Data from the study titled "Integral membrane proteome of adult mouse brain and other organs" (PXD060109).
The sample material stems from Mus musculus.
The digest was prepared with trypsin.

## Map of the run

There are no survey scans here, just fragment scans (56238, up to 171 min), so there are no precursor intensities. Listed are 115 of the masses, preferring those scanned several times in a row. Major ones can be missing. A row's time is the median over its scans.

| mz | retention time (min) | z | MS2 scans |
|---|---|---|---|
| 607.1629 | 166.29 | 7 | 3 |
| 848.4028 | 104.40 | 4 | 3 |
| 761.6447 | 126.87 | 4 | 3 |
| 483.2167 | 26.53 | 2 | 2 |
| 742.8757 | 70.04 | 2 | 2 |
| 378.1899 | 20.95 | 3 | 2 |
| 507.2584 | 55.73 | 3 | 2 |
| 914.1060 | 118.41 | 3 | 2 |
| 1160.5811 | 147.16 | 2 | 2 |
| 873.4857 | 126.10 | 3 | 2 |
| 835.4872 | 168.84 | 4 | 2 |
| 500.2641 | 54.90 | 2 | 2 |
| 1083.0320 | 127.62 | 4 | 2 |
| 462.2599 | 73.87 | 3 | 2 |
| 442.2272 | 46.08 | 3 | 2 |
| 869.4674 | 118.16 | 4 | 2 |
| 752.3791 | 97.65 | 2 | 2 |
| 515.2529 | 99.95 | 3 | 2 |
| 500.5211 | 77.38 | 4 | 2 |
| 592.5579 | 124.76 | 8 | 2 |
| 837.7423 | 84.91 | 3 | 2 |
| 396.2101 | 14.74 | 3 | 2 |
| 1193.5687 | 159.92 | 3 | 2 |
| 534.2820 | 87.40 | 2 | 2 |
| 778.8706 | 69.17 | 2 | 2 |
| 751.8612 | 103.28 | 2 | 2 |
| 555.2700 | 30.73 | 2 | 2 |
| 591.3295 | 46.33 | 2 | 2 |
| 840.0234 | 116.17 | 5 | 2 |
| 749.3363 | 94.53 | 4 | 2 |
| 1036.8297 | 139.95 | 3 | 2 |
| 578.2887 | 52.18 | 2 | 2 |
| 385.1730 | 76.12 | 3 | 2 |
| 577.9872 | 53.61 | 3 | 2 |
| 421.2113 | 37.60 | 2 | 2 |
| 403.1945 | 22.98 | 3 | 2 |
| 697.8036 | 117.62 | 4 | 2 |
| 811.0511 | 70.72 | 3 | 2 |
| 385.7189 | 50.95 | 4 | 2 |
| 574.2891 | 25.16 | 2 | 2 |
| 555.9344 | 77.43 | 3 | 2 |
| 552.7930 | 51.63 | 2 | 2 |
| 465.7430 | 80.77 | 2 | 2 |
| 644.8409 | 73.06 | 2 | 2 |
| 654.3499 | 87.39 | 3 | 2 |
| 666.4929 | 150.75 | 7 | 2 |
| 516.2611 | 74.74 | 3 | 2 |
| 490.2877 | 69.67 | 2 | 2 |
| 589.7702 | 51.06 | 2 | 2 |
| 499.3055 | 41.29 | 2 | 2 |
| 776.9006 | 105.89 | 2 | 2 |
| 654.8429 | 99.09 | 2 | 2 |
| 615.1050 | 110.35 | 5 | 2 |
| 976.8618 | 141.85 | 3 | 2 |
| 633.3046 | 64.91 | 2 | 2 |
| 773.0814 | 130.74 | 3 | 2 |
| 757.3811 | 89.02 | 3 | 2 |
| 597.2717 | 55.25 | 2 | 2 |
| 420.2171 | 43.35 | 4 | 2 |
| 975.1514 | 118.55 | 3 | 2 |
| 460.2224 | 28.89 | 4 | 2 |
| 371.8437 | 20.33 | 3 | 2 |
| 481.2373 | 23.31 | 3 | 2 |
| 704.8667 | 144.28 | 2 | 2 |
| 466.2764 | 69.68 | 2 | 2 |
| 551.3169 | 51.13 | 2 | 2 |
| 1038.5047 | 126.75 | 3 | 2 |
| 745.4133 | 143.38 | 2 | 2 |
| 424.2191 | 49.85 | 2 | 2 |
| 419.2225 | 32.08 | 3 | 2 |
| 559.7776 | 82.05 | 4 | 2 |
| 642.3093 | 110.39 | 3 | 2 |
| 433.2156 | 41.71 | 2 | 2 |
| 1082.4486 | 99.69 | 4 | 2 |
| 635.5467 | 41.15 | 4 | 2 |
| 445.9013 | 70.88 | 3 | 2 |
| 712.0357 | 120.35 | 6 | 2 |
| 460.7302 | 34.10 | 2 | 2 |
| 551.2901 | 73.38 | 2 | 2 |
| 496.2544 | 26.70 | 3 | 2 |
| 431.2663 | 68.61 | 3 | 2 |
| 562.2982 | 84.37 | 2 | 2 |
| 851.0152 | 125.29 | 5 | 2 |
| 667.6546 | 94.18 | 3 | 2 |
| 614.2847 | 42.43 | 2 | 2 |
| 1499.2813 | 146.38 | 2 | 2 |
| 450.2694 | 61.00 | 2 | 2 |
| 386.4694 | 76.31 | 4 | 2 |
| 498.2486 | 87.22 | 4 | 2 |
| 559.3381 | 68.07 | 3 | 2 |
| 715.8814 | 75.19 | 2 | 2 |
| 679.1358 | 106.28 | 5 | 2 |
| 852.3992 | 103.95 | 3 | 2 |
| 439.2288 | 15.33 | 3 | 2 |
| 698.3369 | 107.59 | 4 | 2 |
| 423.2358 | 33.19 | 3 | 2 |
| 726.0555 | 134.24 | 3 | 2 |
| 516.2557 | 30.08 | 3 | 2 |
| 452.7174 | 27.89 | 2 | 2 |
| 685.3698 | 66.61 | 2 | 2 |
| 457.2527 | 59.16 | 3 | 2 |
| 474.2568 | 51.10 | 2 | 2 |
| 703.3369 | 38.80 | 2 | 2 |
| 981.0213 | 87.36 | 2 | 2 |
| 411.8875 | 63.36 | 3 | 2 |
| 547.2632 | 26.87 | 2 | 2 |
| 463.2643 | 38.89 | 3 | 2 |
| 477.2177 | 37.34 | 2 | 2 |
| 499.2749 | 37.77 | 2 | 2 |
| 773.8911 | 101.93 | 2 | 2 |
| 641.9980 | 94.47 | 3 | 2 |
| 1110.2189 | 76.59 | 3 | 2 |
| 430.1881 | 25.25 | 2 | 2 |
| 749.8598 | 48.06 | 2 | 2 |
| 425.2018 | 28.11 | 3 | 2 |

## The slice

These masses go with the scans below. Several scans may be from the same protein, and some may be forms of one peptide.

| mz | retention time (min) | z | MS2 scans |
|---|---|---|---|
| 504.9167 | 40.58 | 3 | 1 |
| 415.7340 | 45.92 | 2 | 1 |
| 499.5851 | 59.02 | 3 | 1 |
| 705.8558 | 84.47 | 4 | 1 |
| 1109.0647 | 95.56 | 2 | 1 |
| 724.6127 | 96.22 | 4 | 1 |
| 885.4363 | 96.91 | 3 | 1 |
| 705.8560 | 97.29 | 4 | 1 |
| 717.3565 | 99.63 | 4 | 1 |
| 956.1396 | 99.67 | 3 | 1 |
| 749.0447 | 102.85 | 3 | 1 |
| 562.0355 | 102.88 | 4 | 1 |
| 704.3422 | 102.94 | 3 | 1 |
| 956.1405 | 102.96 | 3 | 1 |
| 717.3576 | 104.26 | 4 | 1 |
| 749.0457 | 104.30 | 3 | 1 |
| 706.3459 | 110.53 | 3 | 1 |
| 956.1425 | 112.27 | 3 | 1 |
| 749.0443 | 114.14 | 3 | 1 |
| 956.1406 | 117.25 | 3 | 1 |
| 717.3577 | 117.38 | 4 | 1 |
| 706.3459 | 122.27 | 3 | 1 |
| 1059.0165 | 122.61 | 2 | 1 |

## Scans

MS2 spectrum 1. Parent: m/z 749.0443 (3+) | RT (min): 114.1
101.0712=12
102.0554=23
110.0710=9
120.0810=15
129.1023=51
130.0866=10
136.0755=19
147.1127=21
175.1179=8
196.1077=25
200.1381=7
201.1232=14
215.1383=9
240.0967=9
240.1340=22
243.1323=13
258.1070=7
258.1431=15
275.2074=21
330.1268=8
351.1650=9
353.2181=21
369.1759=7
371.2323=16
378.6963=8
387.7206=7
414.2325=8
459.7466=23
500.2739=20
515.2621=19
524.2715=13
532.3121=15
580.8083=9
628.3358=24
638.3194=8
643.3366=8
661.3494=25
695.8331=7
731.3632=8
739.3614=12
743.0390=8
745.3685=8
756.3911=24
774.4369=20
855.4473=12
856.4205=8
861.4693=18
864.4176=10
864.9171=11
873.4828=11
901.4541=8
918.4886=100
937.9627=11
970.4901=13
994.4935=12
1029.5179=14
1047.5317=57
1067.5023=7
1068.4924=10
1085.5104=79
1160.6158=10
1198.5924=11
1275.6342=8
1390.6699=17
Marked peaks:
ion	m/z
y1	147.1127
y2	275.2074
y4	532.3121
y5	661.3494
y6	774.4369
y6++	387.7206
y7	861.4693
y8	918.4886
y8++	459.7466
y9	1047.5317
y9++	524.2715
y10	1160.6158
y10++	580.8083
y11	1275.6342
y11++	638.3194
y12	1390.6699
y12++	695.8331
y13++	745.3685
y16++	937.9627
y17++	994.4935
b2	258.1431
b3	371.2323
b4	500.2739
b5	628.3358
b6	756.3911
b6++	378.6963
b7	855.4473
b8	970.4901
b9	1085.5104
b10	1198.5924
y1-H2O	129.1023
y1-NH3	130.0866
y5-H2O	643.3366
y8-NH3	901.4541
y9-H2O	1029.5179
y9-H2O++	515.2621
y15-H2O++	864.4176
y15-NH3++	864.9171
b2-H2O	240.1340
b3-H2O	353.2181
b6-NH3	739.3614
b9-H2O	1067.5023
b9-NH3	1068.4924
a1	102.0554
precursor-H2O+++	743.0390
internal SL	201.1232
internal LE-CO	215.1383
internal EQ-H2O	240.0967
internal LE	243.1323
internal EQ	258.1070
internal VDD	330.1268
Q immonium	101.0712
First choice: (+27.99)-TKLEQQVDDLEGSLEQEKK - good
Protein: Myosin-4 (Myh4, Q5SX39) (or a close relative)

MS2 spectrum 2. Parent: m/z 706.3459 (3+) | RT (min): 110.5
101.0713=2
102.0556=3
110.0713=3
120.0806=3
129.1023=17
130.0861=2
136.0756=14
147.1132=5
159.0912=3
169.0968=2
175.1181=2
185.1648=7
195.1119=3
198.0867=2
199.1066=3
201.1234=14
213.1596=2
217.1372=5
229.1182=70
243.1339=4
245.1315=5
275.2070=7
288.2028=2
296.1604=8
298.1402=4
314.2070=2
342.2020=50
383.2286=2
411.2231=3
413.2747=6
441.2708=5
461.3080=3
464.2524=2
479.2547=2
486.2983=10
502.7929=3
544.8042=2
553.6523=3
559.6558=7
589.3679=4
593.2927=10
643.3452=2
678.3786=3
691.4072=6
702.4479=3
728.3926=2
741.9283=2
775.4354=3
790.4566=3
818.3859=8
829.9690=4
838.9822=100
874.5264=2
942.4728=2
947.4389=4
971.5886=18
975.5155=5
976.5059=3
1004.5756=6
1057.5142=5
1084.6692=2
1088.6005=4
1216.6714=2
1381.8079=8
Marked peaks:
ion	m/z
y1	147.1132
y7	818.3859
y8	947.4389
b6	728.3926
b8	942.4728
b9	1057.5142
y1-H2O	129.1023
y1-NH3	130.0861
Q immonium	101.0713
E immonium	102.0556
First choice: TKLEQQVDDLEGS(+27.99)LEQEK - speculative
Protein: Myosin-4 (Myh4, Q5SX39) (or a close relative), if the peptide is right

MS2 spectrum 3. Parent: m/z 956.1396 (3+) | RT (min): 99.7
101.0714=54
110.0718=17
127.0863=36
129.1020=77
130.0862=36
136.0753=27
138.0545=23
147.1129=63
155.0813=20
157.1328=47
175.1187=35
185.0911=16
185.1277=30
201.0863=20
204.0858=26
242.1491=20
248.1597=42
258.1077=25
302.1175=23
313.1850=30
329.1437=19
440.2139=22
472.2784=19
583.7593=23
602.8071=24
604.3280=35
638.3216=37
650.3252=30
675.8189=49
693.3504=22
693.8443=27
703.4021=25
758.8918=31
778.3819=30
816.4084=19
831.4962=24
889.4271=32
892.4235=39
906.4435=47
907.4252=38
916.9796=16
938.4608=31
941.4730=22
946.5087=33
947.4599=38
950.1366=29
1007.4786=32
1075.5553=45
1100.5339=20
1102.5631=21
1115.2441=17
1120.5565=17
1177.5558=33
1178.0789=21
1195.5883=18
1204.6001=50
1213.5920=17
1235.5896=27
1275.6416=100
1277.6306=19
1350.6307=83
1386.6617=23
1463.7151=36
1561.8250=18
Marked peaks:
ion	m/z
y1	147.1129
y2	248.1597
y5	604.3280
y6	703.4021
y7	831.4962
y8	946.5087
y9	1075.5553
y10	1204.6001
y10++	602.8071
y11	1275.6416
y11++	638.3216
y13++	758.8918
y14++	816.4084
y20++	1177.5558
y22++	1277.6306
b2	185.1277
b3	313.1850
b6	650.3252
b7	778.3819
b8	906.4435
b9	1007.4786
b10	1120.5565
b11	1235.5896
b12	1350.6307
b12++	675.8189
b13	1463.7151
y1-H2O	129.1020
y1-NH3	130.0862
y4-H2O	472.2784
y12-NH3	1386.6617
y12-H2O++	693.3504
y12-NH3++	693.8443
y19-NH3++	1100.5339
b8-NH3	889.4271
b10-H2O	1102.5631
a2	157.1328
precursor-H2O+++	950.1366
internal EA	201.0863
internal LQ	242.1491
internal QE	258.1077
internal QEA	329.1437
Q immonium	101.0714
H immonium	110.0718
First choice: ALQEAHQQTLDDLQAEEDKVNT(+27.99)LTK - good
Protein: Myosin-4 (Myh4, Q5SX39) (or a close relative)

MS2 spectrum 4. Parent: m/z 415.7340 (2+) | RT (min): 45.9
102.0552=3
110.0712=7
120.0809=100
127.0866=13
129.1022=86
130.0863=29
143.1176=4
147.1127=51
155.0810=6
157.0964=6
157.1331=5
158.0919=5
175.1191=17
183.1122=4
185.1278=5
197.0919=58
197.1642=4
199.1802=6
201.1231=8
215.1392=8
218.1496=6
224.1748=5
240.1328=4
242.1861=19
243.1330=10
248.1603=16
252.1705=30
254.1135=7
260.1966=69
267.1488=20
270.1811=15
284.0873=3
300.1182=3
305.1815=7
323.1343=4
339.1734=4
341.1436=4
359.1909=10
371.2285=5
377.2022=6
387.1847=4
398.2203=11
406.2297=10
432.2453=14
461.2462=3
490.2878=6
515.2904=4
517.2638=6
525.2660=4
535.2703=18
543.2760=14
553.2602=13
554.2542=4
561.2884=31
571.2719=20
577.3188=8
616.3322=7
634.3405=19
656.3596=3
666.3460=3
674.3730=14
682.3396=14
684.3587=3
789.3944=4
Marked peaks:
ion	m/z
y1	147.1127
y2	260.1966
y4	432.2453
y5	561.2884
y6	674.3730
b1	157.0964
b2	270.1811
b5	571.2719
b6	684.3587
y1-NH3	130.0863
y5-H2O	543.2760
y6-H2O	656.3596
b2-H2O	252.1705
b5-H2O	553.2602
b6-H2O	666.3460
a1	129.1022
a2	242.1861
a3	371.2285
internal LE-CO	215.1392
internal LE	243.1330
E immonium	102.0552
First choice: (+27.99)-KLEGDLK - good
Protein: Myosin-4 (Myh4, Q5SX39) (or a close relative)

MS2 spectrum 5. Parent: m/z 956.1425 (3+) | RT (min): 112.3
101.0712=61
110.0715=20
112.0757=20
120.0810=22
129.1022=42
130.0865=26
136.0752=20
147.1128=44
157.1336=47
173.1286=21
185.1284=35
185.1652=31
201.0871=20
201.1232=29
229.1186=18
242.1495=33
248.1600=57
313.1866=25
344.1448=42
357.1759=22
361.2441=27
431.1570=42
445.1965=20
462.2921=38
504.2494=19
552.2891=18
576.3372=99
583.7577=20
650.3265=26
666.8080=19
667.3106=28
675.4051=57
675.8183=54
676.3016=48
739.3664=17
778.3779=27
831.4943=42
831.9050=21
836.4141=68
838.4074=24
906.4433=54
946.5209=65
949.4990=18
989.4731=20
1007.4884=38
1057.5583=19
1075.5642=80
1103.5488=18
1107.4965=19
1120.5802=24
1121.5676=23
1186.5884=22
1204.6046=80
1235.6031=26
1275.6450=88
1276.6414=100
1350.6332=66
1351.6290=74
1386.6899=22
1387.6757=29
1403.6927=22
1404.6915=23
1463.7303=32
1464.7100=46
The same precursor as scan 3, but 13 min later. A modification may sit on another residue here, which would move the fragments between the two sites. The peaks in common include scan 3's b12++, y1, y2, y7, y8, y9, y10 and y11.
Marked peaks:
ion	m/z
y1	147.1128
y2	248.1600
y3	361.2441
y4	462.2921
y5	576.3372
y6	675.4051
y7	831.4943
y8	946.5209
y9	1075.5642
y10	1204.6046
y11	1275.6450
y12	1403.6927
b2	185.1284
b3	313.1866
b6	650.3265
b7	778.3779
b8	906.4433
b9	1007.4884
b9++	504.2494
b10	1120.5802
b11	1235.6031
b12	1350.6332
b12++	675.8183
b15++	831.9050
y1-H2O	129.1022
y1-NH3	130.0865
y9-H2O	1057.5583
y10-H2O	1186.5884
b9-H2O	989.4731
b10-NH3	1103.5488
b12-H2O++	666.8080
b12-NH3++	667.3106
a2	157.1336
internal EA	201.0871
internal LD-CO	201.1232
internal LD	229.1186
internal LQ	242.1495
internal LDD	344.1448
internal DLQ	357.1759
internal TLDD	445.1965
Q immonium	101.0712
H immonium	110.0715
y11 iso1	1276.6414
b12 iso1	1351.6290
y12 iso1	1404.6915
First choice: ALQEAHQQTLDDLQAEEDK(+27.99)VNTLTK - good
Protein: Myosin-4 (Myh4, Q5SX39) (or a close relative)

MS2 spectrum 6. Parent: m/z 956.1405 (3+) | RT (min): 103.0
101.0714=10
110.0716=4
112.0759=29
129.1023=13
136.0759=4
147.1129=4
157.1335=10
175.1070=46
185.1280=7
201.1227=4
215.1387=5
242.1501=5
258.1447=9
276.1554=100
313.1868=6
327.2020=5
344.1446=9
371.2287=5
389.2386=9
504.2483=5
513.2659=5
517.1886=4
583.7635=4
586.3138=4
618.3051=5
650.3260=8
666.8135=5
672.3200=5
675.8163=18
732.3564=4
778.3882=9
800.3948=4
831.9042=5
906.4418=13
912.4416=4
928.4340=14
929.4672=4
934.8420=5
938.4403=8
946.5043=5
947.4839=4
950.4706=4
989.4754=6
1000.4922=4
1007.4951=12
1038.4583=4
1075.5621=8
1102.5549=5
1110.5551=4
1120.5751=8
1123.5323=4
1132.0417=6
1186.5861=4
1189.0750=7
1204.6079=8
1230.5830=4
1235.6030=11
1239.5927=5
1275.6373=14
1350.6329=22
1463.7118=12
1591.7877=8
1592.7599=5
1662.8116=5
The same precursor as scan 3, but 3 min later. A modification may sit on another residue here, which would move the fragments between the two sites. Recurring here: scan 3's b11, b12, b12++, b13, y1, y9, y10 and y11.
Marked peaks:
ion	m/z
y1	147.1129
y2	276.1554
y3	389.2386
y9	1075.5621
y10	1204.6079
y11	1275.6373
b2	185.1280
b3	313.1868
b5	513.2659
b6	650.3260
b7	778.3882
b8	906.4418
b9	1007.4951
b9++	504.2483
b10	1120.5751
b11	1235.6030
b11++	618.3051
b12	1350.6329
b12++	675.8163
b13	1463.7118
b13++	732.3564
b14	1591.7877
b15	1662.8116
b15++	831.9042
b20++	1132.0417
b21++	1189.0750
b22++	1239.5927
y1-H2O	129.1023
y2-H2O	258.1447
y3-H2O	371.2287
y5-H2O	586.3138
y10-H2O	1186.5861
b9-H2O	989.4754
b10-H2O	1102.5549
b12-H2O++	666.8135
b20-NH3++	1123.5323
b22-H2O++	1230.5830
a2	157.1335
precursor-NH3+++	950.4706
internal TL	215.1387
internal LQ	242.1501
internal LDD	344.1446
Q immonium	101.0714
H immonium	110.0716
First choice: ALQEAHQQTLDDLQAEEDKVNTLT(+27.99)K - tentative; or ALQEAHQQTLDDLQAEEDKVNTLTK(+27.99) - speculative
Positional isomers that this scan does not fully resolve.
Protein: Myosin-4 (Myh4, Q5SX39) (or a close relative)

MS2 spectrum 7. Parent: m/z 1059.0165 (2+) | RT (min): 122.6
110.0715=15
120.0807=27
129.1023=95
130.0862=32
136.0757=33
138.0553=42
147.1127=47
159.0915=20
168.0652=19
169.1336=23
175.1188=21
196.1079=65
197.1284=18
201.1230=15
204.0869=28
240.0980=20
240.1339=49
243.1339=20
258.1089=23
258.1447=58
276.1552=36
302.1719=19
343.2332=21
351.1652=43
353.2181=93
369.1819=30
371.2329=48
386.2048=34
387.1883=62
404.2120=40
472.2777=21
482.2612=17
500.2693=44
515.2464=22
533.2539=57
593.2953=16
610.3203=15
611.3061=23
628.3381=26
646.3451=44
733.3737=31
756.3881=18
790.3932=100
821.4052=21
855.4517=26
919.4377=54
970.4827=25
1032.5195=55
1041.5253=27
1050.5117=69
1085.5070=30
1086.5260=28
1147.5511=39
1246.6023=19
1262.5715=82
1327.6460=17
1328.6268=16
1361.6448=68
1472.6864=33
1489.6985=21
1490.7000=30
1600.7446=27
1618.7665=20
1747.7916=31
Against scan 1, the neutral mass is about 128.09 Da lighter. The peaks in common include that scan's b3, b4, b5, b6, b7, b8, b9 and y1. Shifted by that mass: scan 1's y4 to 404.2120 (y3 here), y5 to 533.2539 (y4 here), y6 to 646.3451 (y5 here), y7 to 733.3737 (y6 here), y8 to 790.3932 (y7 here).
Marked peaks:
ion	m/z
y1	147.1127
y2	276.1552
y3	404.2120
y4	533.2539
y5	646.3451
y6	733.3737
y7	790.3932
y8	919.4377
y9	1032.5195
y10	1147.5511
y11	1262.5715
y12	1361.6448
y13	1489.6985
b2	258.1447
b3	371.2329
b4	500.2693
b5	628.3381
b6	756.3881
b7	855.4517
b8	970.4827
b9	1085.5070
b11	1327.6460
y1-H2O	129.1023
y1-NH3	130.0862
y3-H2O	386.2048
y3-NH3	387.1883
y4-H2O	515.2464
y13-NH3	1472.6864
y14-NH3	1600.7446
b2-H2O	240.1339
b3-H2O	353.2181
b4-H2O	482.2612
b5-H2O	610.3203
b5-NH3	611.3061
a3	343.2332
a4	472.2777
precursor-NH3++	1050.5117
internal SL	201.1230
internal EQ-H2O	240.0980
internal LE	243.1339
internal EQ	258.1089
y13 iso1	1490.7000
First choice: (+27.99)-TKLEQQVDDLEGSLEQEK - good
Protein: Myosin-4 (Myh4, Q5SX39) (or a close relative)

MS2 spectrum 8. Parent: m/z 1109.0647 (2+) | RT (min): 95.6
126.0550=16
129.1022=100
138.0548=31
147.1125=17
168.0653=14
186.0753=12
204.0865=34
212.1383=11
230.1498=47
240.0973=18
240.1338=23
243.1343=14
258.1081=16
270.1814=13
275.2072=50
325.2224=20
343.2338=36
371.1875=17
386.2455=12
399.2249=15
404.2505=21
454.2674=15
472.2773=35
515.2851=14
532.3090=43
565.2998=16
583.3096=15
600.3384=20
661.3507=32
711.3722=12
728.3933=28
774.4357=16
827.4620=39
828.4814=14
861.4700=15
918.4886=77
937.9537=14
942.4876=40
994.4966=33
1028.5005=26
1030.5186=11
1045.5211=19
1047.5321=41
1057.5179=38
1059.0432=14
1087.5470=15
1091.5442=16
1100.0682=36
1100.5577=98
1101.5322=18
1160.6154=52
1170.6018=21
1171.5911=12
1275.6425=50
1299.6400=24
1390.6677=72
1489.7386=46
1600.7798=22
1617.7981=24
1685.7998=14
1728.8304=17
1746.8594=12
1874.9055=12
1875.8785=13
Against scan 1, the neutral mass is about 28.00 Da lighter. Recurring here: scan 1's y7, y8, y9, y10, y11, y12, y16++ and y17++. Moved by the same mass: that scan's b2 to 230.1498, b3 to 343.2338, b4 to 472.2773, b5 to 600.3384, b6 to 728.3933.
Marked peaks:
ion	m/z
y1	147.1125
y2	275.2072
y3	404.2505
y4	532.3090
y5	661.3507
y6	774.4357
y7	861.4700
y8	918.4886
y9	1047.5321
y10	1160.6154
y11	1275.6425
y12	1390.6677
y13	1489.7386
y14	1617.7981
y16	1874.9055
y16++	937.9537
y17++	994.4966
b2	230.1498
b3	343.2338
b4	472.2773
b5	600.3384
b6	728.3933
b7	827.4620
b8	942.4876
b9	1057.5179
b10	1170.6018
b11	1299.6400
y1-H2O	129.1022
y4-NH3	515.2851
y14-NH3	1600.7798
y15-NH3	1728.8304
b2-H2O	212.1383
b3-H2O	325.2224
b4-H2O	454.2674
b5-NH3	583.3096
b6-NH3	711.3722
precursor-H2O++	1100.0682
precursor-NH3++	1100.5577
internal EQ-H2O	240.0973
internal LE	243.1343
internal EQ	258.1081
First choice: TKLEQQVDDLEGSLEQEKK - firm
Protein: Myosin-4 (Myh4, Q5SX39) (or a close relative)

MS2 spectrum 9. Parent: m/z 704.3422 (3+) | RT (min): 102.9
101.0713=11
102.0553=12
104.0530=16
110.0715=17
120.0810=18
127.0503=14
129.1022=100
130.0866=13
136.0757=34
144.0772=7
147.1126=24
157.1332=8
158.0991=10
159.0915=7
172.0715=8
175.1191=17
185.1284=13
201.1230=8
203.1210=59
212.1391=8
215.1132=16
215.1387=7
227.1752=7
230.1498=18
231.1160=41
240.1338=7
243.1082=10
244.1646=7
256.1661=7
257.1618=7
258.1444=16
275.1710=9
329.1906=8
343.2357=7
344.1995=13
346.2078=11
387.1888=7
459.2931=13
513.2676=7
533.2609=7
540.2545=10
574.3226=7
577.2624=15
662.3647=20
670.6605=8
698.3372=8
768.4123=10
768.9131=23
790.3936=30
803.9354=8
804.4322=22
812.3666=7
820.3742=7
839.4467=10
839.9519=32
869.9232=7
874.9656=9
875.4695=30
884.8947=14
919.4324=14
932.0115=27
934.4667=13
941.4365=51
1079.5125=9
Marked peaks:
ion	m/z
y1	147.1126
y4	533.2609
y7	790.3936
y8	919.4324
y14++	820.3742
y15++	884.8947
y16++	941.4365
y17+++	670.6605
b2	230.1498
b3	343.2357
b9++	540.2545
y1-H2O	129.1022
y1-NH3	130.0866
y2-H2O	258.1444
y3-NH3	387.1888
b2-H2O	212.1391
precursor-H2O+++	698.3372
Q immonium	101.0713
E immonium	102.0553
First choice: TKLEQQVDDLEGSLEQEK with a sodium ion in place of a proton (+21.982 Da) (unlocalised) - tentative
Protein: Myosin-4 (Myh4, Q5SX39) (or a close relative), if the peptide is right

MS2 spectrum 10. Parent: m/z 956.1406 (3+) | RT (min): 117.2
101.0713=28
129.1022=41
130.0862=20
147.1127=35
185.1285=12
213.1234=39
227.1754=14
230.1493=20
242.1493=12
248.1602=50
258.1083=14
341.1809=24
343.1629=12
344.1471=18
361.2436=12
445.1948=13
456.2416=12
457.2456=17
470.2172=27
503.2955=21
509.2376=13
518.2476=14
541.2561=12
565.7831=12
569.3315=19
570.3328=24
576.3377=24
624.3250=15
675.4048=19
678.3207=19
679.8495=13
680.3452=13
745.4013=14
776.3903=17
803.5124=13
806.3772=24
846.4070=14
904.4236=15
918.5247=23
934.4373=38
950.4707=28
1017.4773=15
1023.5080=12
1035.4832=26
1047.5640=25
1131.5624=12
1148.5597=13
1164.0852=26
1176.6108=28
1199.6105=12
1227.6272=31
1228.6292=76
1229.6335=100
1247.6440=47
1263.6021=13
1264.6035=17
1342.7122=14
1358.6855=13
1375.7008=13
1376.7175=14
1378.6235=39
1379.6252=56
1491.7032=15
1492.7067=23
The same precursor as scan 5, but 5 min later. A modification may sit on another residue here, which would move the fragments between the two sites. Recurring here: that scan's y1, y2, y3, y5 and y6.
Marked peaks:
ion	m/z
y1	147.1127
y2	248.1602
y3	361.2436
y5	576.3377
y6	675.4048
y8	918.5247
y9	1047.5640
y10	1176.6108
y11	1247.6440
y11++	624.3250
y12	1375.7008
b2	213.1234
b3	341.1809
b5	541.2561
b6	678.3207
b7	806.3772
b8	934.4373
b9	1035.4832
b9++	518.2476
b10	1148.5597
b11	1263.6021
b12	1378.6235
b13	1491.7032
y1-H2O	129.1022
y1-NH3	130.0862
y2-H2O	230.1493
y11-H2O	1229.6335
y12-NH3	1358.6855
y12-NH3++	679.8495
b9-H2O	1017.4773
b9-H2O++	509.2376
b10-H2O++	565.7831
a2	185.1285
precursor-NH3+++	950.4707
internal LQ	242.1493
internal QE	258.1083
internal LDD	344.1471
internal TLDD	445.1948
Q immonium	101.0713
y12-NH3++ iso1	680.3452
b11 iso1	1264.6035
b12 iso1	1379.6252
b13 iso1	1492.7067
First choice: (+27.99)-ALQEAHQQTLDDLQAEEDKVNTLTK - good
Protein: Myosin-4 (Myh4, Q5SX39) (or a close relative)

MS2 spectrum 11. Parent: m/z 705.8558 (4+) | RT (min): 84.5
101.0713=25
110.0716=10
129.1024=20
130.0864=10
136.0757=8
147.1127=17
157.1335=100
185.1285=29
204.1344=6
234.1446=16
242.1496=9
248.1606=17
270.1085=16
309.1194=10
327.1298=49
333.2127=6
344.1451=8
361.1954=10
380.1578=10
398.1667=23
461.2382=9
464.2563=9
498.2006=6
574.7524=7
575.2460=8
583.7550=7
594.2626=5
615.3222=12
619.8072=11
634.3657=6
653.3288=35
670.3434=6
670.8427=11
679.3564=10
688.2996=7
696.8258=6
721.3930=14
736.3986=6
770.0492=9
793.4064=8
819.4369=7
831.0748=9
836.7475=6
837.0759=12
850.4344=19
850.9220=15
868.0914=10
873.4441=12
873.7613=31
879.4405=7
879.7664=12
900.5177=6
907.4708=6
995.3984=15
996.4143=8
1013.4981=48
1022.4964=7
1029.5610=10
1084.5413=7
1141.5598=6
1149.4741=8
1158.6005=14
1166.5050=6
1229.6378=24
Compared with scan 3, this peptide measures about 46.00 Da lighter. Shared peaks include scan 3's b2, y1 and y2. Shifted by that mass, divided by the ion's charge: that scan's y8 to 900.5177, y9 to 1029.5610, y10 to 1158.6005, y11 to 1229.6378, y11++ to 615.3222.
Marked peaks:
ion	m/z
y1	147.1127
y2	248.1606
y8	900.5177
y9	1029.5610
y10	1158.6005
y11	1229.6378
y11++	615.3222
y12++	679.3564
y14++	793.4064
y15++	850.9220
y16++	907.4708
y20+++	770.0492
y22+++	836.7475
b2	185.1285
y1-H2O	129.1024
y1-NH3	130.0864
y12-H2O++	670.3434
y12-NH3++	670.8427
y18-NH3++	1013.4981
a2	157.1335
internal LQ	242.1496
internal LDD	344.1451
Q immonium	101.0713
H immonium	110.0716
y22+++ iso1	837.0759
First choice: ALQEAHQQTLDDLQAEED(-18.01)KVNTLTK - tentative; or ALQEAHQQTLDDLQAEEDKVNT(-18.01)LTK - speculative
Positional isomers that this scan does not fully resolve.
Protein: Myosin-4 (Myh4, Q5SX39) (or a close relative), if the peptide is right

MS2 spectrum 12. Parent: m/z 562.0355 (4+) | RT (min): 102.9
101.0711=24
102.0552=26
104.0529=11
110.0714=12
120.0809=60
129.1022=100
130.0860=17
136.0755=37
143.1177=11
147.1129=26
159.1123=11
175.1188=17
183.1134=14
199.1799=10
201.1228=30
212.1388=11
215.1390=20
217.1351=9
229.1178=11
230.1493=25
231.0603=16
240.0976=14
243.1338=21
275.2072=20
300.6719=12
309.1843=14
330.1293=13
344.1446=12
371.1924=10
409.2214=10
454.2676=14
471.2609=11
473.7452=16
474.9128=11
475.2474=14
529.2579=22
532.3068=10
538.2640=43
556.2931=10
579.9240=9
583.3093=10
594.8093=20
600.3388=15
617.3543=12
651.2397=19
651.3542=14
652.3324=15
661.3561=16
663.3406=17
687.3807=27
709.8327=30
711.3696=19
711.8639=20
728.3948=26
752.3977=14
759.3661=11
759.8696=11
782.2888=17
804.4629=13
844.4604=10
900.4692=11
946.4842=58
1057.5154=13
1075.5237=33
The same neutral mass as scan 1, in a different charge state, but 11 min earlier. A modification may sit on another residue here, which would move the fragments between the two sites. The peaks in common include scan 1's y1, y2, y4 and y5.
Marked peaks:
ion	m/z
y1	147.1129
y2	275.2072
y4	532.3068
y5	661.3561
y8	946.4842
y8++	473.7452
y9	1075.5237
y9++	538.2640
y10++	594.8093
y11++	652.3324
y12++	709.8327
y13++	759.3661
b2	230.1493
b5	600.3388
b5++	300.6719
b6	728.3948
b9	1057.5154
b9++	529.2579
y1-H2O	129.1022
y1-NH3	130.0860
b2-H2O	212.1388
b4-H2O	454.2676
b5-NH3	583.3093
b6-NH3	711.3696
internal VDD	330.1293
internal DDL	344.1446
internal LEQ	371.1924
Q immonium	101.0711
E immonium	102.0552
y13++ iso1	759.8696
First choice: TKLEQQVDDLEGS(+27.99)LEQEKK - good
Protein: Myosin-4 (Myh4, Q5SX39) (or a close relative)

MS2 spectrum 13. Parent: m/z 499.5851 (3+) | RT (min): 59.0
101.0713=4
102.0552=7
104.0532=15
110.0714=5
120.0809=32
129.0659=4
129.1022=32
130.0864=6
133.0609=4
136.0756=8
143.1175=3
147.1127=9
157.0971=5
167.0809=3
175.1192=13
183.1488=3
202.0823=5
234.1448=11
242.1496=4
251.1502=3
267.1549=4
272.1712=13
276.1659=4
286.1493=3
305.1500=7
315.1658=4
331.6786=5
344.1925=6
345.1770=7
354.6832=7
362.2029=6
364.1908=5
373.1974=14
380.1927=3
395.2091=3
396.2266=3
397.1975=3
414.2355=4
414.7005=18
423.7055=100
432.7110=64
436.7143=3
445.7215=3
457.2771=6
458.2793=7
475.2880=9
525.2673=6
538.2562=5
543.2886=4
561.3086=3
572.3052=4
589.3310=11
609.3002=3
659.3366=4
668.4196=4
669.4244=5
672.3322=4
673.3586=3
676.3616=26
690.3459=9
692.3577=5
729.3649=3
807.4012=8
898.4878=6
Marked peaks:
ion	m/z
y1	147.1127
y2	234.1448
y3	362.2029
y4	475.2880
y5	589.3310
y6	676.3616
y7	807.4012
b1	157.0971
b3	414.2355
b4	561.3086
b5	690.3459
y1-NH3	130.0864
y3-H2O	344.1925
y3-NH3	345.1770
y4-H2O	457.2771
y5-NH3	572.3052
y6-NH3	659.3366
b3-H2O	396.2266
b4-H2O	543.2886
b5-H2O	672.3322
a1	129.1022
internal SNL	315.1658
Q immonium	101.0713
E immonium	102.0552
M immonium	104.0532
F immonium	120.0809
First choice: (+27.99)-KKEFEMSNLQSK - tentative; or K(+27.99)KEFEMSNLQSK - speculative; or KK(+27.99)EFEMSNLQSK - speculative
Positional isomers that this scan does not fully resolve.
Protein: Myosin-4 (Myh4, Q5SX39) (or a close relative)

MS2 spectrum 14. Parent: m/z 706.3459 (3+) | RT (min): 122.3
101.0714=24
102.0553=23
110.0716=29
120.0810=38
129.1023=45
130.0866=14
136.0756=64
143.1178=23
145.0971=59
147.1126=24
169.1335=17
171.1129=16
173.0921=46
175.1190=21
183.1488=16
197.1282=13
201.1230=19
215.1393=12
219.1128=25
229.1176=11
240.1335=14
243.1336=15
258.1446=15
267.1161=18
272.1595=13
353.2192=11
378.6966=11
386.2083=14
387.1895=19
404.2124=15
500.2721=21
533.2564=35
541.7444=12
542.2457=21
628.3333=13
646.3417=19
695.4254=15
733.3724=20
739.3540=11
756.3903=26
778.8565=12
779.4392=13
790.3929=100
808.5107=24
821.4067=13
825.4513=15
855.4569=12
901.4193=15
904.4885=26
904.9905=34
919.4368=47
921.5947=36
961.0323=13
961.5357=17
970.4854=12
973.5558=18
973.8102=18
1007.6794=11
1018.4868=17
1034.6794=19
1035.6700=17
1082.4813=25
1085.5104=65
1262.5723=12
The same neutral mass as scan 7, at another charge and at about the same time. The peaks in common include that scan's y1, y3, y4, y5, y6, y7, y8 and y11.
Marked peaks:
ion	m/z
y1	147.1126
y3	404.2124
y4	533.2564
y5	646.3417
y6	733.3724
y7	790.3929
y8	919.4368
y11	1262.5723
b2	258.1446
b4	500.2721
b5	628.3333
b6	756.3903
b6++	378.6966
b7	855.4569
b8	970.4854
b9	1085.5104
y1-H2O	129.1023
y1-NH3	130.0866
y3-NH3	387.1895
y8-H2O	901.4193
b2-H2O	240.1335
b3-H2O	353.2192
a1	102.0553
Q immonium	101.0714
First choice: (+27.99)-TKLEQQVDDLEGSLEQEK - fair; or T(+27.99)KLEQQVDDLEGSLEQEK - speculative
Positional isomers that this scan does not fully resolve.
Protein: Myosin-4 (Myh4, Q5SX39) (or a close relative)

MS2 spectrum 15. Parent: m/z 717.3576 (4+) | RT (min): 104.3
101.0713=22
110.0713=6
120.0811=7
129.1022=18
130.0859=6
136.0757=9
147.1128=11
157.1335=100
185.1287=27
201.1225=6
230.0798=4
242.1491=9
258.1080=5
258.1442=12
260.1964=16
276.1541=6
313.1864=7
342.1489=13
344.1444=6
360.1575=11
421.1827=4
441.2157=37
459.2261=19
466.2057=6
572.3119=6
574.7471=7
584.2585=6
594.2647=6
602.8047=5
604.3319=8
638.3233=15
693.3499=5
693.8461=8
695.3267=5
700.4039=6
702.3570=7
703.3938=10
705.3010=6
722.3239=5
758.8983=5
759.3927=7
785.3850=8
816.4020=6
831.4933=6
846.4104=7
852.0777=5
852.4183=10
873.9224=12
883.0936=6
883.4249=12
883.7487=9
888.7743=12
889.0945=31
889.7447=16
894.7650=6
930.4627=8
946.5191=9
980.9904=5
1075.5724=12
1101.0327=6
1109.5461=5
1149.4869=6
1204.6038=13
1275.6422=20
The same neutral mass as scan 3, in a different charge state, but 5 min later. A modification may sit on another residue here, which would move the fragments between the two sites. Recurring here: scan 3's y7, y8, y10, y10++, y11, y11++, y13++ and y14++.
Marked peaks:
ion	m/z
y1	147.1128
y2	276.1541
y5	604.3319
y6	703.3938
y7	831.4933
y8	946.5191
y10	1204.6038
y10++	602.8047
y11	1275.6422
y11++	638.3233
y12++	702.3570
y13++	758.8983
y14++	816.4020
y15++	873.9224
y16++	930.4627
y17++	980.9904
y20+++	785.3850
y22+++	852.0777
y23+++	894.7650
b2	185.1287
b3	313.1864
y1-H2O	129.1022
y1-NH3	130.0859
y2-H2O	258.1442
y12-H2O++	693.3499
y12-NH3++	693.8461
a2	157.1335
internal LQ	242.1491
internal QE	258.1080
internal LDD	344.1444
internal QEAH	466.2057
Q immonium	101.0713
H immonium	110.0713
y22+++ iso1	852.4183
First choice: ALQEAHQQTLDDLQAEEDKVNTLT(+27.99)K - good
Protein: Myosin-4 (Myh4, Q5SX39) (or a close relative)

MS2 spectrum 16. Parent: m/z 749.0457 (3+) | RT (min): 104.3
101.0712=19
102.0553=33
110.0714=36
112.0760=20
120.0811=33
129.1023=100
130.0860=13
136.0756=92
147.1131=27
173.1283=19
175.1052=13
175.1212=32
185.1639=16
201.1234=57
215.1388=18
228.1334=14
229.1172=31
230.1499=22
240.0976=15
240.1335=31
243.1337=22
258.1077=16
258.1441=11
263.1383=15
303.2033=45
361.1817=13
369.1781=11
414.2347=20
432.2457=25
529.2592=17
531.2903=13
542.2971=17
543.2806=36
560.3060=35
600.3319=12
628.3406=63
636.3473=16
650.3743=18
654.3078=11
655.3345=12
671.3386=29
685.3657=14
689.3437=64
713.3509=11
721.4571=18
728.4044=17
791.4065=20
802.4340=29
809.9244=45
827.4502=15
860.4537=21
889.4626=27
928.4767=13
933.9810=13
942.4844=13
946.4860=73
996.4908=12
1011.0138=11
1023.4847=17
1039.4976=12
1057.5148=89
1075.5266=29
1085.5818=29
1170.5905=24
Same neutral mass as scan 12, at another charge. A modification may sit on another residue here, which would move the fragments between the two sites. Shared peaks include scan 12's b2, b5, b6, b9, b9++, y1, y8 and y9.
Marked peaks:
ion	m/z
y1	147.1131
y2	303.2033
y3	432.2457
y4	560.3060
y5	689.3437
y6	802.4340
y7	889.4626
y8	946.4860
y9	1075.5266
b2	230.1499
b5	600.3319
b6	728.4044
b7	827.4502
b7++	414.2347
b8	942.4844
b9	1057.5148
b9++	529.2592
b10	1170.5905
y1-H2O	129.1023
y1-NH3	130.0860
y4-H2O	542.2971
y4-NH3	543.2806
y5-H2O	671.3386
y8-H2O	928.4767
b9-H2O	1039.4976
b13-H2O++	713.3509
internal SL-CO	173.1283
internal SL	201.1234
internal LE-CO	215.1388
internal QV	228.1334
internal DL	229.1172
internal EQ-H2O	240.0976
internal GSL-H2O	240.1335
internal LE	243.1337
internal EQ	258.1077
internal GSL	258.1441
Q immonium	101.0712
E immonium	102.0553
First choice: TKLEQQVDDLEGSLEQEK(+27.99)K - good
Protein: Myosin-4 (Myh4, Q5SX39) (or a close relative)

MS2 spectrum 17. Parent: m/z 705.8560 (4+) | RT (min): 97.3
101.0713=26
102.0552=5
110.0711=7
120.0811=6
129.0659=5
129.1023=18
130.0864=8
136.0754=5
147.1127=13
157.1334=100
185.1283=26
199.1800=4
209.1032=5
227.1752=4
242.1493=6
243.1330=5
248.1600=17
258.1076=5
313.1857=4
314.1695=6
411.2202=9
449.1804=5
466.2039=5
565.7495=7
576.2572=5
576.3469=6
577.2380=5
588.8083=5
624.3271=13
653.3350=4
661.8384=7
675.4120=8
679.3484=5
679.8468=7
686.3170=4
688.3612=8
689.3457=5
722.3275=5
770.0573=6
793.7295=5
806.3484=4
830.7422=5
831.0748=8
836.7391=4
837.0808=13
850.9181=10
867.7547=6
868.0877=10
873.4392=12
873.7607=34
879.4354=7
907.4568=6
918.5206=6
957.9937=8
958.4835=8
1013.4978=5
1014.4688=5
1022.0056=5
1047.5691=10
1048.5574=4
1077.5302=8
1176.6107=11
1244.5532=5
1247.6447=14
Marked peaks:
ion	m/z
y1	147.1127
y2	248.1600
y6	675.4120
y8	918.5206
y9	1047.5691
y10	1176.6107
y10++	588.8083
y11	1247.6447
y11++	624.3271
y12++	688.3612
y15++	850.9181
y16++	907.4568
y17++	957.9937
y18++	1022.0056
y20+++	770.0573
y21+++	793.7295
y22+++	836.7391
y23+++	879.4354
b2	185.1283
b3	313.1857
y1-H2O	129.1023
y1-NH3	130.0864
y12-H2O++	679.3484
y12-NH3++	679.8468
y18-NH3++	1013.4978
y19-NH3++	1077.5302
a2	157.1334
internal AH	209.1032
internal LQ	242.1493
internal QE	258.1076
internal QEAH	466.2039
Q immonium	101.0713
E immonium	102.0552
H immonium	110.0711
First choice: ALQEAHQQTLD(-18.01)DLQAEEDKVNTLTK - tentative; or ALQEAHQQTLDD(-18.01)LQAEEDKVNTLTK - tentative
Positional isomers that this scan does not fully resolve.
Protein: Myosin-4 (Myh4, Q5SX39) (or a close relative)

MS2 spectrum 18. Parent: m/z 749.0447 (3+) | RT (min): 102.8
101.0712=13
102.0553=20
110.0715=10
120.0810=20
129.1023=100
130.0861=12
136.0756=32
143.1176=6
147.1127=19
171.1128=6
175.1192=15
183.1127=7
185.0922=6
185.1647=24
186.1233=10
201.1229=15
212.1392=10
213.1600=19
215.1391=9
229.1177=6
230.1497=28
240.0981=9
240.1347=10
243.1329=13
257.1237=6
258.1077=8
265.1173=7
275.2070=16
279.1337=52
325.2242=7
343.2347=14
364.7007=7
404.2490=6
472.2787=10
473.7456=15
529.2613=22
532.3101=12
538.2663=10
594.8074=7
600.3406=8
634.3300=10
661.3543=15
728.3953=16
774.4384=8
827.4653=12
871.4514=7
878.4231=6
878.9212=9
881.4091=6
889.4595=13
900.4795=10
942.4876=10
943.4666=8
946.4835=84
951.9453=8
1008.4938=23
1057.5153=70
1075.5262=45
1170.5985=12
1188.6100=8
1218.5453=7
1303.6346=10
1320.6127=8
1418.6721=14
Same neutral mass as scan 12, at another charge and at about the same time. The peaks in common include that scan's y2, y4, y5, y8, y8++, y9, y9++ and y10++.
Marked peaks:
ion	m/z
y1	147.1127
y2	275.2070
y3	404.2490
y4	532.3101
y5	661.3543
y6	774.4384
y7	889.4595
y8	946.4835
y8++	473.7456
y9	1075.5262
y9++	538.2663
y10	1188.6100
y10++	594.8074
y11	1303.6346
y12	1418.6721
y16++	951.9453
y17++	1008.4938
b2	230.1497
b3	343.2347
b4	472.2787
b5	600.3406
b6	728.3953
b6++	364.7007
b7	827.4653
b8	942.4876
b9	1057.5153
b9++	529.2613
b10	1170.5985
y1-H2O	129.1023
y1-NH3	130.0861
y7-H2O	871.4514
y15-H2O++	878.4231
y15-NH3++	878.9212
b2-H2O	212.1392
b3-H2O	325.2242
internal DL-CO	201.1229
internal LE-CO	215.1391
internal DL	229.1177
internal EQ-H2O	240.0981
internal LE	243.1329
internal QQ	257.1237
internal EQ	258.1077
Q immonium	101.0712
E immonium	102.0553
First choice: TKLEQQVDDLEGS(+27.99)LEQEKK - good
Protein: Myosin-4 (Myh4, Q5SX39) (or a close relative)

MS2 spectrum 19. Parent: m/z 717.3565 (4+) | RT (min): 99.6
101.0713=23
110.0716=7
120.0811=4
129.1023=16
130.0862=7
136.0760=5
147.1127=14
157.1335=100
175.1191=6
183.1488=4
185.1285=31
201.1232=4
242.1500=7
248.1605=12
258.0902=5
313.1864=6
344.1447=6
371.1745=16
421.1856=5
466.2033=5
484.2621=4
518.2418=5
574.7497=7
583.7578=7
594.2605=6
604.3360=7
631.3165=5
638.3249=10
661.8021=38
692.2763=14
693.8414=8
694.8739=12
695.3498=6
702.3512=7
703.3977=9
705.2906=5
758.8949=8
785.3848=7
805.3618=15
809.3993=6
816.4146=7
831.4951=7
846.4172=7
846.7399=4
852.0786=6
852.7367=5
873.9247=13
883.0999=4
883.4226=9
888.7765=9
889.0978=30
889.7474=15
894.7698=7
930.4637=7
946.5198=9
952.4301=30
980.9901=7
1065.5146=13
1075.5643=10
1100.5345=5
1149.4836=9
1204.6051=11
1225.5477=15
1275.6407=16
Same neutral mass as scan 3, in a different charge state and at about the same time. The peaks in common include scan 3's y7, y8, y9, y10, y11, y11++, y13++ and y14++.
Marked peaks:
ion	m/z
y1	147.1127
y2	248.1605
y5	604.3360
y6	703.3977
y7	831.4951
y8	946.5198
y9	1075.5643
y10	1204.6051
y11	1275.6407
y11++	638.3249
y12++	702.3512
y13++	758.8949
y14++	816.4146
y15++	873.9247
y16++	930.4637
y17++	980.9901
y20+++	785.3848
y22+++	852.0786
y23+++	894.7698
b2	185.1285
b3	313.1864
y1-H2O	129.1023
y1-NH3	130.0862
y12-NH3++	693.8414
y19-NH3++	1100.5345
b17-NH3++	952.4301
a2	157.1335
internal LQ	242.1500
internal LDD	344.1447
internal QEAH	466.2033
Q immonium	101.0713
H immonium	110.0716
First choice: ALQEAHQQTLDDLQAEEDKVNT(+27.99)LTK - fair; or ALQEAHQQTLDDLQAEEDKVNTLT(+27.99)K - speculative
Positional isomers that this scan does not fully resolve.
Protein: Myosin-4 (Myh4, Q5SX39) (or a close relative)

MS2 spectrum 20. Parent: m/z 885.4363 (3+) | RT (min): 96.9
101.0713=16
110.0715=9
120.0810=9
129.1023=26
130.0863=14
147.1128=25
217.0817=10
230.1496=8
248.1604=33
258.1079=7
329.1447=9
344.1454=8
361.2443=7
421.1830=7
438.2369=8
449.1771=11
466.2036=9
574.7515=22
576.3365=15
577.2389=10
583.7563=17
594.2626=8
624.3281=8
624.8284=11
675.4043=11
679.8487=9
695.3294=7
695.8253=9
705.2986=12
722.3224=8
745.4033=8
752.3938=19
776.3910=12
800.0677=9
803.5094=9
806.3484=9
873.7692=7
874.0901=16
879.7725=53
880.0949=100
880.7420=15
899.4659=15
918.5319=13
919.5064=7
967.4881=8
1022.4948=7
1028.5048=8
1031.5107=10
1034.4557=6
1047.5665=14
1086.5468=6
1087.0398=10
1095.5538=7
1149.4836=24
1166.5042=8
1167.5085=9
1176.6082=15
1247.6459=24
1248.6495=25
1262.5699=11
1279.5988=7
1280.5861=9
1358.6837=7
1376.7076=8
Relative to scan 10, this peptide measures about 212.11 Da lighter. The peaks in common include scan 10's y3, y5, y6, y8, y9, y10, y11 and y11++. Shifted by that mass: scan 10's b5 to 329.1447 (b3 here), b6 to 466.2036 (b4 here), b7 to 594.2626 (b5 here), b8 to 722.3224 (b6 here), b12 to 1166.5042 (b10 here).
Marked peaks:
ion	m/z
y1	147.1128
y2	248.1604
y3	361.2443
y5	576.3365
y6	675.4043
y8	918.5319
y9	1047.5665
y10	1176.6082
y11	1247.6459
y11++	624.3281
b2	258.1079
b3	329.1447
b4	466.2036
b5	594.2626
b6	722.3224
b10	1166.5042
b10++	583.7563
b11	1279.5988
y1-H2O	129.1023
y1-NH3	130.0863
y2-H2O	230.1496
y12-NH3	1358.6837
y12-NH3++	679.8487
y19-NH3++	1086.5468
b4-NH3	449.1771
b5-NH3	577.2389
b6-NH3	705.2986
b7-NH3	806.3484
b9-NH3	1034.4557
b10-NH3	1149.4836
b10-H2O++	574.7515
b11-NH3	1262.5699
b12-H2O++	695.3294
a1	101.0713
internal LDD	344.1454
H immonium	110.0715
y11++ iso1	624.8284
b12-H2O++ iso1	695.8253
y19-NH3++ iso1	1087.0398
b10 iso1	1167.5085
y11 iso1	1248.6495
First choice: QEAHQQTLDDLQAEEDKVNTLTK - firm
Protein: Myosin-4 (Myh4, Q5SX39) (or a close relative)

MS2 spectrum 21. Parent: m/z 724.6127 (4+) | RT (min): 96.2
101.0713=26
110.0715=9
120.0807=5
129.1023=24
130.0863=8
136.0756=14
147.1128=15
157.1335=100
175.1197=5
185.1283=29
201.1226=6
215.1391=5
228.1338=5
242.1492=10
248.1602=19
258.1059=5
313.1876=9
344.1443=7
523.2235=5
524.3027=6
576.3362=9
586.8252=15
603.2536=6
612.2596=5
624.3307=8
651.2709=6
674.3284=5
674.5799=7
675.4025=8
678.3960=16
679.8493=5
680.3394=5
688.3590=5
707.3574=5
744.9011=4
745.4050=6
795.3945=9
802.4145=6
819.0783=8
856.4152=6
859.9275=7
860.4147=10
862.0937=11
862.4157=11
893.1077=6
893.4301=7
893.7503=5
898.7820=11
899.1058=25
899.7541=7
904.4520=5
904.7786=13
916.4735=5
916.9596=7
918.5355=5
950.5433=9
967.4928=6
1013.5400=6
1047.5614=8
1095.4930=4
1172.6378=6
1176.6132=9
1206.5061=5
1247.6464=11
Compared with scan 5, this peptide measures about 29.02 Da heavier. Recurring here: that scan's b2, b3, y1, y2, y5 and y6.
Marked peaks:
ion	m/z
y1	147.1128
y2	248.1602
y5	576.3362
y6	675.4025
y8	918.5355
y9	1047.5614
y10	1176.6132
y11	1247.6464
y11++	624.3307
y12++	688.3590
y13++	744.9011
y14++	802.4145
y15++	859.9275
y16++	916.4735
y23+++	904.4520
b2	185.1283
b3	313.1876
b6	707.3574
b15++	860.4147
y1-H2O	129.1023
y1-NH3	130.0863
y12-NH3++	679.8493
a2	157.1335
internal TL	215.1391
internal LQ	242.1492
internal LDD	344.1443
internal QEAH(+57.02)	523.2235
Q immonium	101.0713
H immonium	110.0715
y13++ iso1	745.4050
y23+++ iso1	904.7786
First choice: ALQEAH(+57.02)QQTLDDLQAEEDKVNTLTK - tentative; or ALQE(+57.02)AHQQTLDDLQAEEDKVNTLTK - speculative
Positional isomers that this scan does not fully resolve.
Protein: Myosin-4 (Myh4, Q5SX39) (or a close relative), if the peptide is right

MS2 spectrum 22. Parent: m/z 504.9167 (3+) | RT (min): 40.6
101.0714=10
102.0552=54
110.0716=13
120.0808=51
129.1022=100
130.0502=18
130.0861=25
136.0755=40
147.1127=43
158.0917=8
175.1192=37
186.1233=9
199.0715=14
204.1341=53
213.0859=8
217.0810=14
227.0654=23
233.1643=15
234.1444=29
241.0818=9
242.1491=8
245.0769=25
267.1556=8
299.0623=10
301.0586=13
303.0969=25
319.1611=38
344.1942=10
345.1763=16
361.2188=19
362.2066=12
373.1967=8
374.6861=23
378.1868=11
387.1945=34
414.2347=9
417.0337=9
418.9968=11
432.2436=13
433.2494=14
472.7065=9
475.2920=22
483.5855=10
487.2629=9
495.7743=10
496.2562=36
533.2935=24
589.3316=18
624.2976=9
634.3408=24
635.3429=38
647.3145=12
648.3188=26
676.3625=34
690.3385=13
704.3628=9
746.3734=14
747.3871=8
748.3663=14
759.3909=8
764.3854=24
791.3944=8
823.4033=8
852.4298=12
Marked peaks:
ion	m/z
y1	147.1127
y2	234.1444
y3	362.2066
y4	475.2920
y5	589.3316
y6	676.3625
y7	823.4033
b3	414.2347
b5	690.3385
y1-NH3	130.0861
y3-H2O	344.1942
y3-NH3	345.1763
a1	129.1022
precursor-CH4SO+++	483.5855
Q immonium	101.0714
E immonium	102.0552
F immonium	120.0808
First choice: (+27.99)-KKEFEM(+15.99)SNLQSK - speculative; or K(+27.99)KEFEM(+15.99)SNLQSK - speculative; or KK(+27.99)EFEM(+15.99)SNLQSK - speculative
Positional isomers that this scan does not fully resolve.
Protein: Myosin-4 (Myh4, Q5SX39) (or a close relative)

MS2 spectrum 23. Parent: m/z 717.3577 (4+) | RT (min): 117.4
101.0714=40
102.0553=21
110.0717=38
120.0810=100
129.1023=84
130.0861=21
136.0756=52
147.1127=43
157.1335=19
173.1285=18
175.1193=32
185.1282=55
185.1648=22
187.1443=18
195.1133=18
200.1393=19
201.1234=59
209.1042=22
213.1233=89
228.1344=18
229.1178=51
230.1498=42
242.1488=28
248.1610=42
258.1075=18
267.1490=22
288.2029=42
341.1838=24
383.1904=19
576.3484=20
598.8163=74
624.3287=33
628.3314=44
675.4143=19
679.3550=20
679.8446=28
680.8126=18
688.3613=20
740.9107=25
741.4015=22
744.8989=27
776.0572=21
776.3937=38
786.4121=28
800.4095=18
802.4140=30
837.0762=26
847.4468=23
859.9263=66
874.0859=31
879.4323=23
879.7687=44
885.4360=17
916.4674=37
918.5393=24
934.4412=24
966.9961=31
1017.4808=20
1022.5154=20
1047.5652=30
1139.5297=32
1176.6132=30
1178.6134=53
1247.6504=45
Same neutral mass as scan 10, at another charge and at about the same time. Shared peaks include scan 10's y1, y2, y6, y8, y9, y10, y11 and y11++.
Marked peaks:
ion	m/z
y1	147.1127
y2	248.1610
y6	675.4143
y8	918.5393
y9	1047.5652
y10	1176.6132
y11	1247.6504
y11++	624.3287
y12++	688.3613
y13++	744.8989
y14++	802.4140
y15++	859.9263
y16++	916.4674
y17++	966.9961
y20+++	776.0572
y23+++	885.4360
b2	213.1233
b3	341.1838
b8	934.4412
y1-H2O	129.1023
y1-NH3	130.0861
y2-H2O	230.1498
y12-H2O++	679.3550
y12-NH3++	679.8446
y18-NH3++	1022.5154
b2-H2O	195.1133
b9-H2O	1017.4808
b12-H2O++	680.8126
a2	185.1282
internal LD-CO	201.1234
internal AH	209.1042
internal LD	229.1178
internal LQ	242.1488
internal QE	258.1075
Q immonium	101.0714
E immonium	102.0553
H immonium	110.0717
y20+++ iso1	776.3937
First choice: (+27.99)-ALQEAHQQTLDDLQAEEDKVNTLTK - tentative
Protein: Myosin-4 (Myh4, Q5SX39) (or a close relative), if the peptide is right

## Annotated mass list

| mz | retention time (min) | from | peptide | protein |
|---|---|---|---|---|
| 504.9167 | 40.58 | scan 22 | (+27.99)-KKEFEM(+15.99)SNLQSK (site uncertain) | Myh4 (or a close relative) |
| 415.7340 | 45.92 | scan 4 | (+27.99)-KLEGDLK | Myh4 (or a close relative) |
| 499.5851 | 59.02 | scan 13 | (+27.99)-KKEFEMSNLQSK (site uncertain) | Myh4 (or a close relative) |
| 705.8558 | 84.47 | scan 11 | ALQEAHQQTLDDLQAEED(-18.01)KVNTLTK (uncertain) | Myh4 (or a close relative), if the peptide is right |
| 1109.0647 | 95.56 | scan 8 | TKLEQQVDDLEGSLEQEKK | Myh4 (or a close relative) |
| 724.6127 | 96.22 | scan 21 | ALQEAH(+57.02)QQTLDDLQAEEDKVNTLTK (uncertain) | Myh4 (or a close relative), if the peptide is right |
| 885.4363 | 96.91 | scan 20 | QEAHQQTLDDLQAEEDKVNTLTK | Myh4 (or a close relative) |
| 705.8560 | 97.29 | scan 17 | ALQEAHQQTLD(-18.01)DLQAEEDKVNTLTK (site uncertain) | Myh4 (or a close relative) |
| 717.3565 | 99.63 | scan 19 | ALQEAHQQTLDDLQAEEDKVNT(+27.99)LTK (site uncertain) | Myh4 (or a close relative) |
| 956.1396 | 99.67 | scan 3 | ALQEAHQQTLDDLQAEEDKVNT(+27.99)LTK | Myh4 (or a close relative) |
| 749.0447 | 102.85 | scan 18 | TKLEQQVDDLEGS(+27.99)LEQEKK | Myh4 (or a close relative) |
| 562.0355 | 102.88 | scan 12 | TKLEQQVDDLEGS(+27.99)LEQEKK | Myh4 (or a close relative) |
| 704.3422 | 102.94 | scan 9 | TKLEQQVDDLEGSLEQEK + a sodium ion in place of a proton (+21.982 Da) (site open) (only a guess) | Myh4 (or a close relative), if the peptide is right |
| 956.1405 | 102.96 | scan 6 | ALQEAHQQTLDDLQAEEDKVNTLT(+27.99)K (site uncertain) | Myh4 (or a close relative) |
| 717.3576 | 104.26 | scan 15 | ALQEAHQQTLDDLQAEEDKVNTLT(+27.99)K | Myh4 (or a close relative) |
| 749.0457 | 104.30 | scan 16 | TKLEQQVDDLEGSLEQEK(+27.99)K | Myh4 (or a close relative) |
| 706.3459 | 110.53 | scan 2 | TKLEQQVDDLEGS(+27.99)LEQEK (only a guess) | Myh4 (or a close relative), if the peptide is right |
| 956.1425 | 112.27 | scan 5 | ALQEAHQQTLDDLQAEEDK(+27.99)VNTLTK | Myh4 (or a close relative) |
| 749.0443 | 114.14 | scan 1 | (+27.99)-TKLEQQVDDLEGSLEQEKK | Myh4 (or a close relative) |
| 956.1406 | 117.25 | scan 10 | (+27.99)-ALQEAHQQTLDDLQAEEDKVNTLTK | Myh4 (or a close relative) |
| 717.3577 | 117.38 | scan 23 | (+27.99)-ALQEAHQQTLDDLQAEEDKVNTLTK (uncertain) | Myh4 (or a close relative), if the peptide is right |
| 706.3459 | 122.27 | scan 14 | (+27.99)-TKLEQQVDDLEGSLEQEK (site uncertain) | Myh4 (or a close relative) |
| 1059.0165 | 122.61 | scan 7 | (+27.99)-TKLEQQVDDLEGSLEQEK | Myh4 (or a close relative) |

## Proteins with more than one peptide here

- Scans 1, 3, 4, 5, 6, 7, 8, 10, 12, 13, 14, 15, 16, 17, 18, 19, 20 and 22: 6 peptides of Myosin-4 (Myh4, Q5SX39). These scans cover residues 1002-1026, 1029-1047, 1058-1064 and 1086-1097 of its 1939 residues. Each could also come from a close relative. Scans 2, 9, 11, 21 and 23 may belong here too.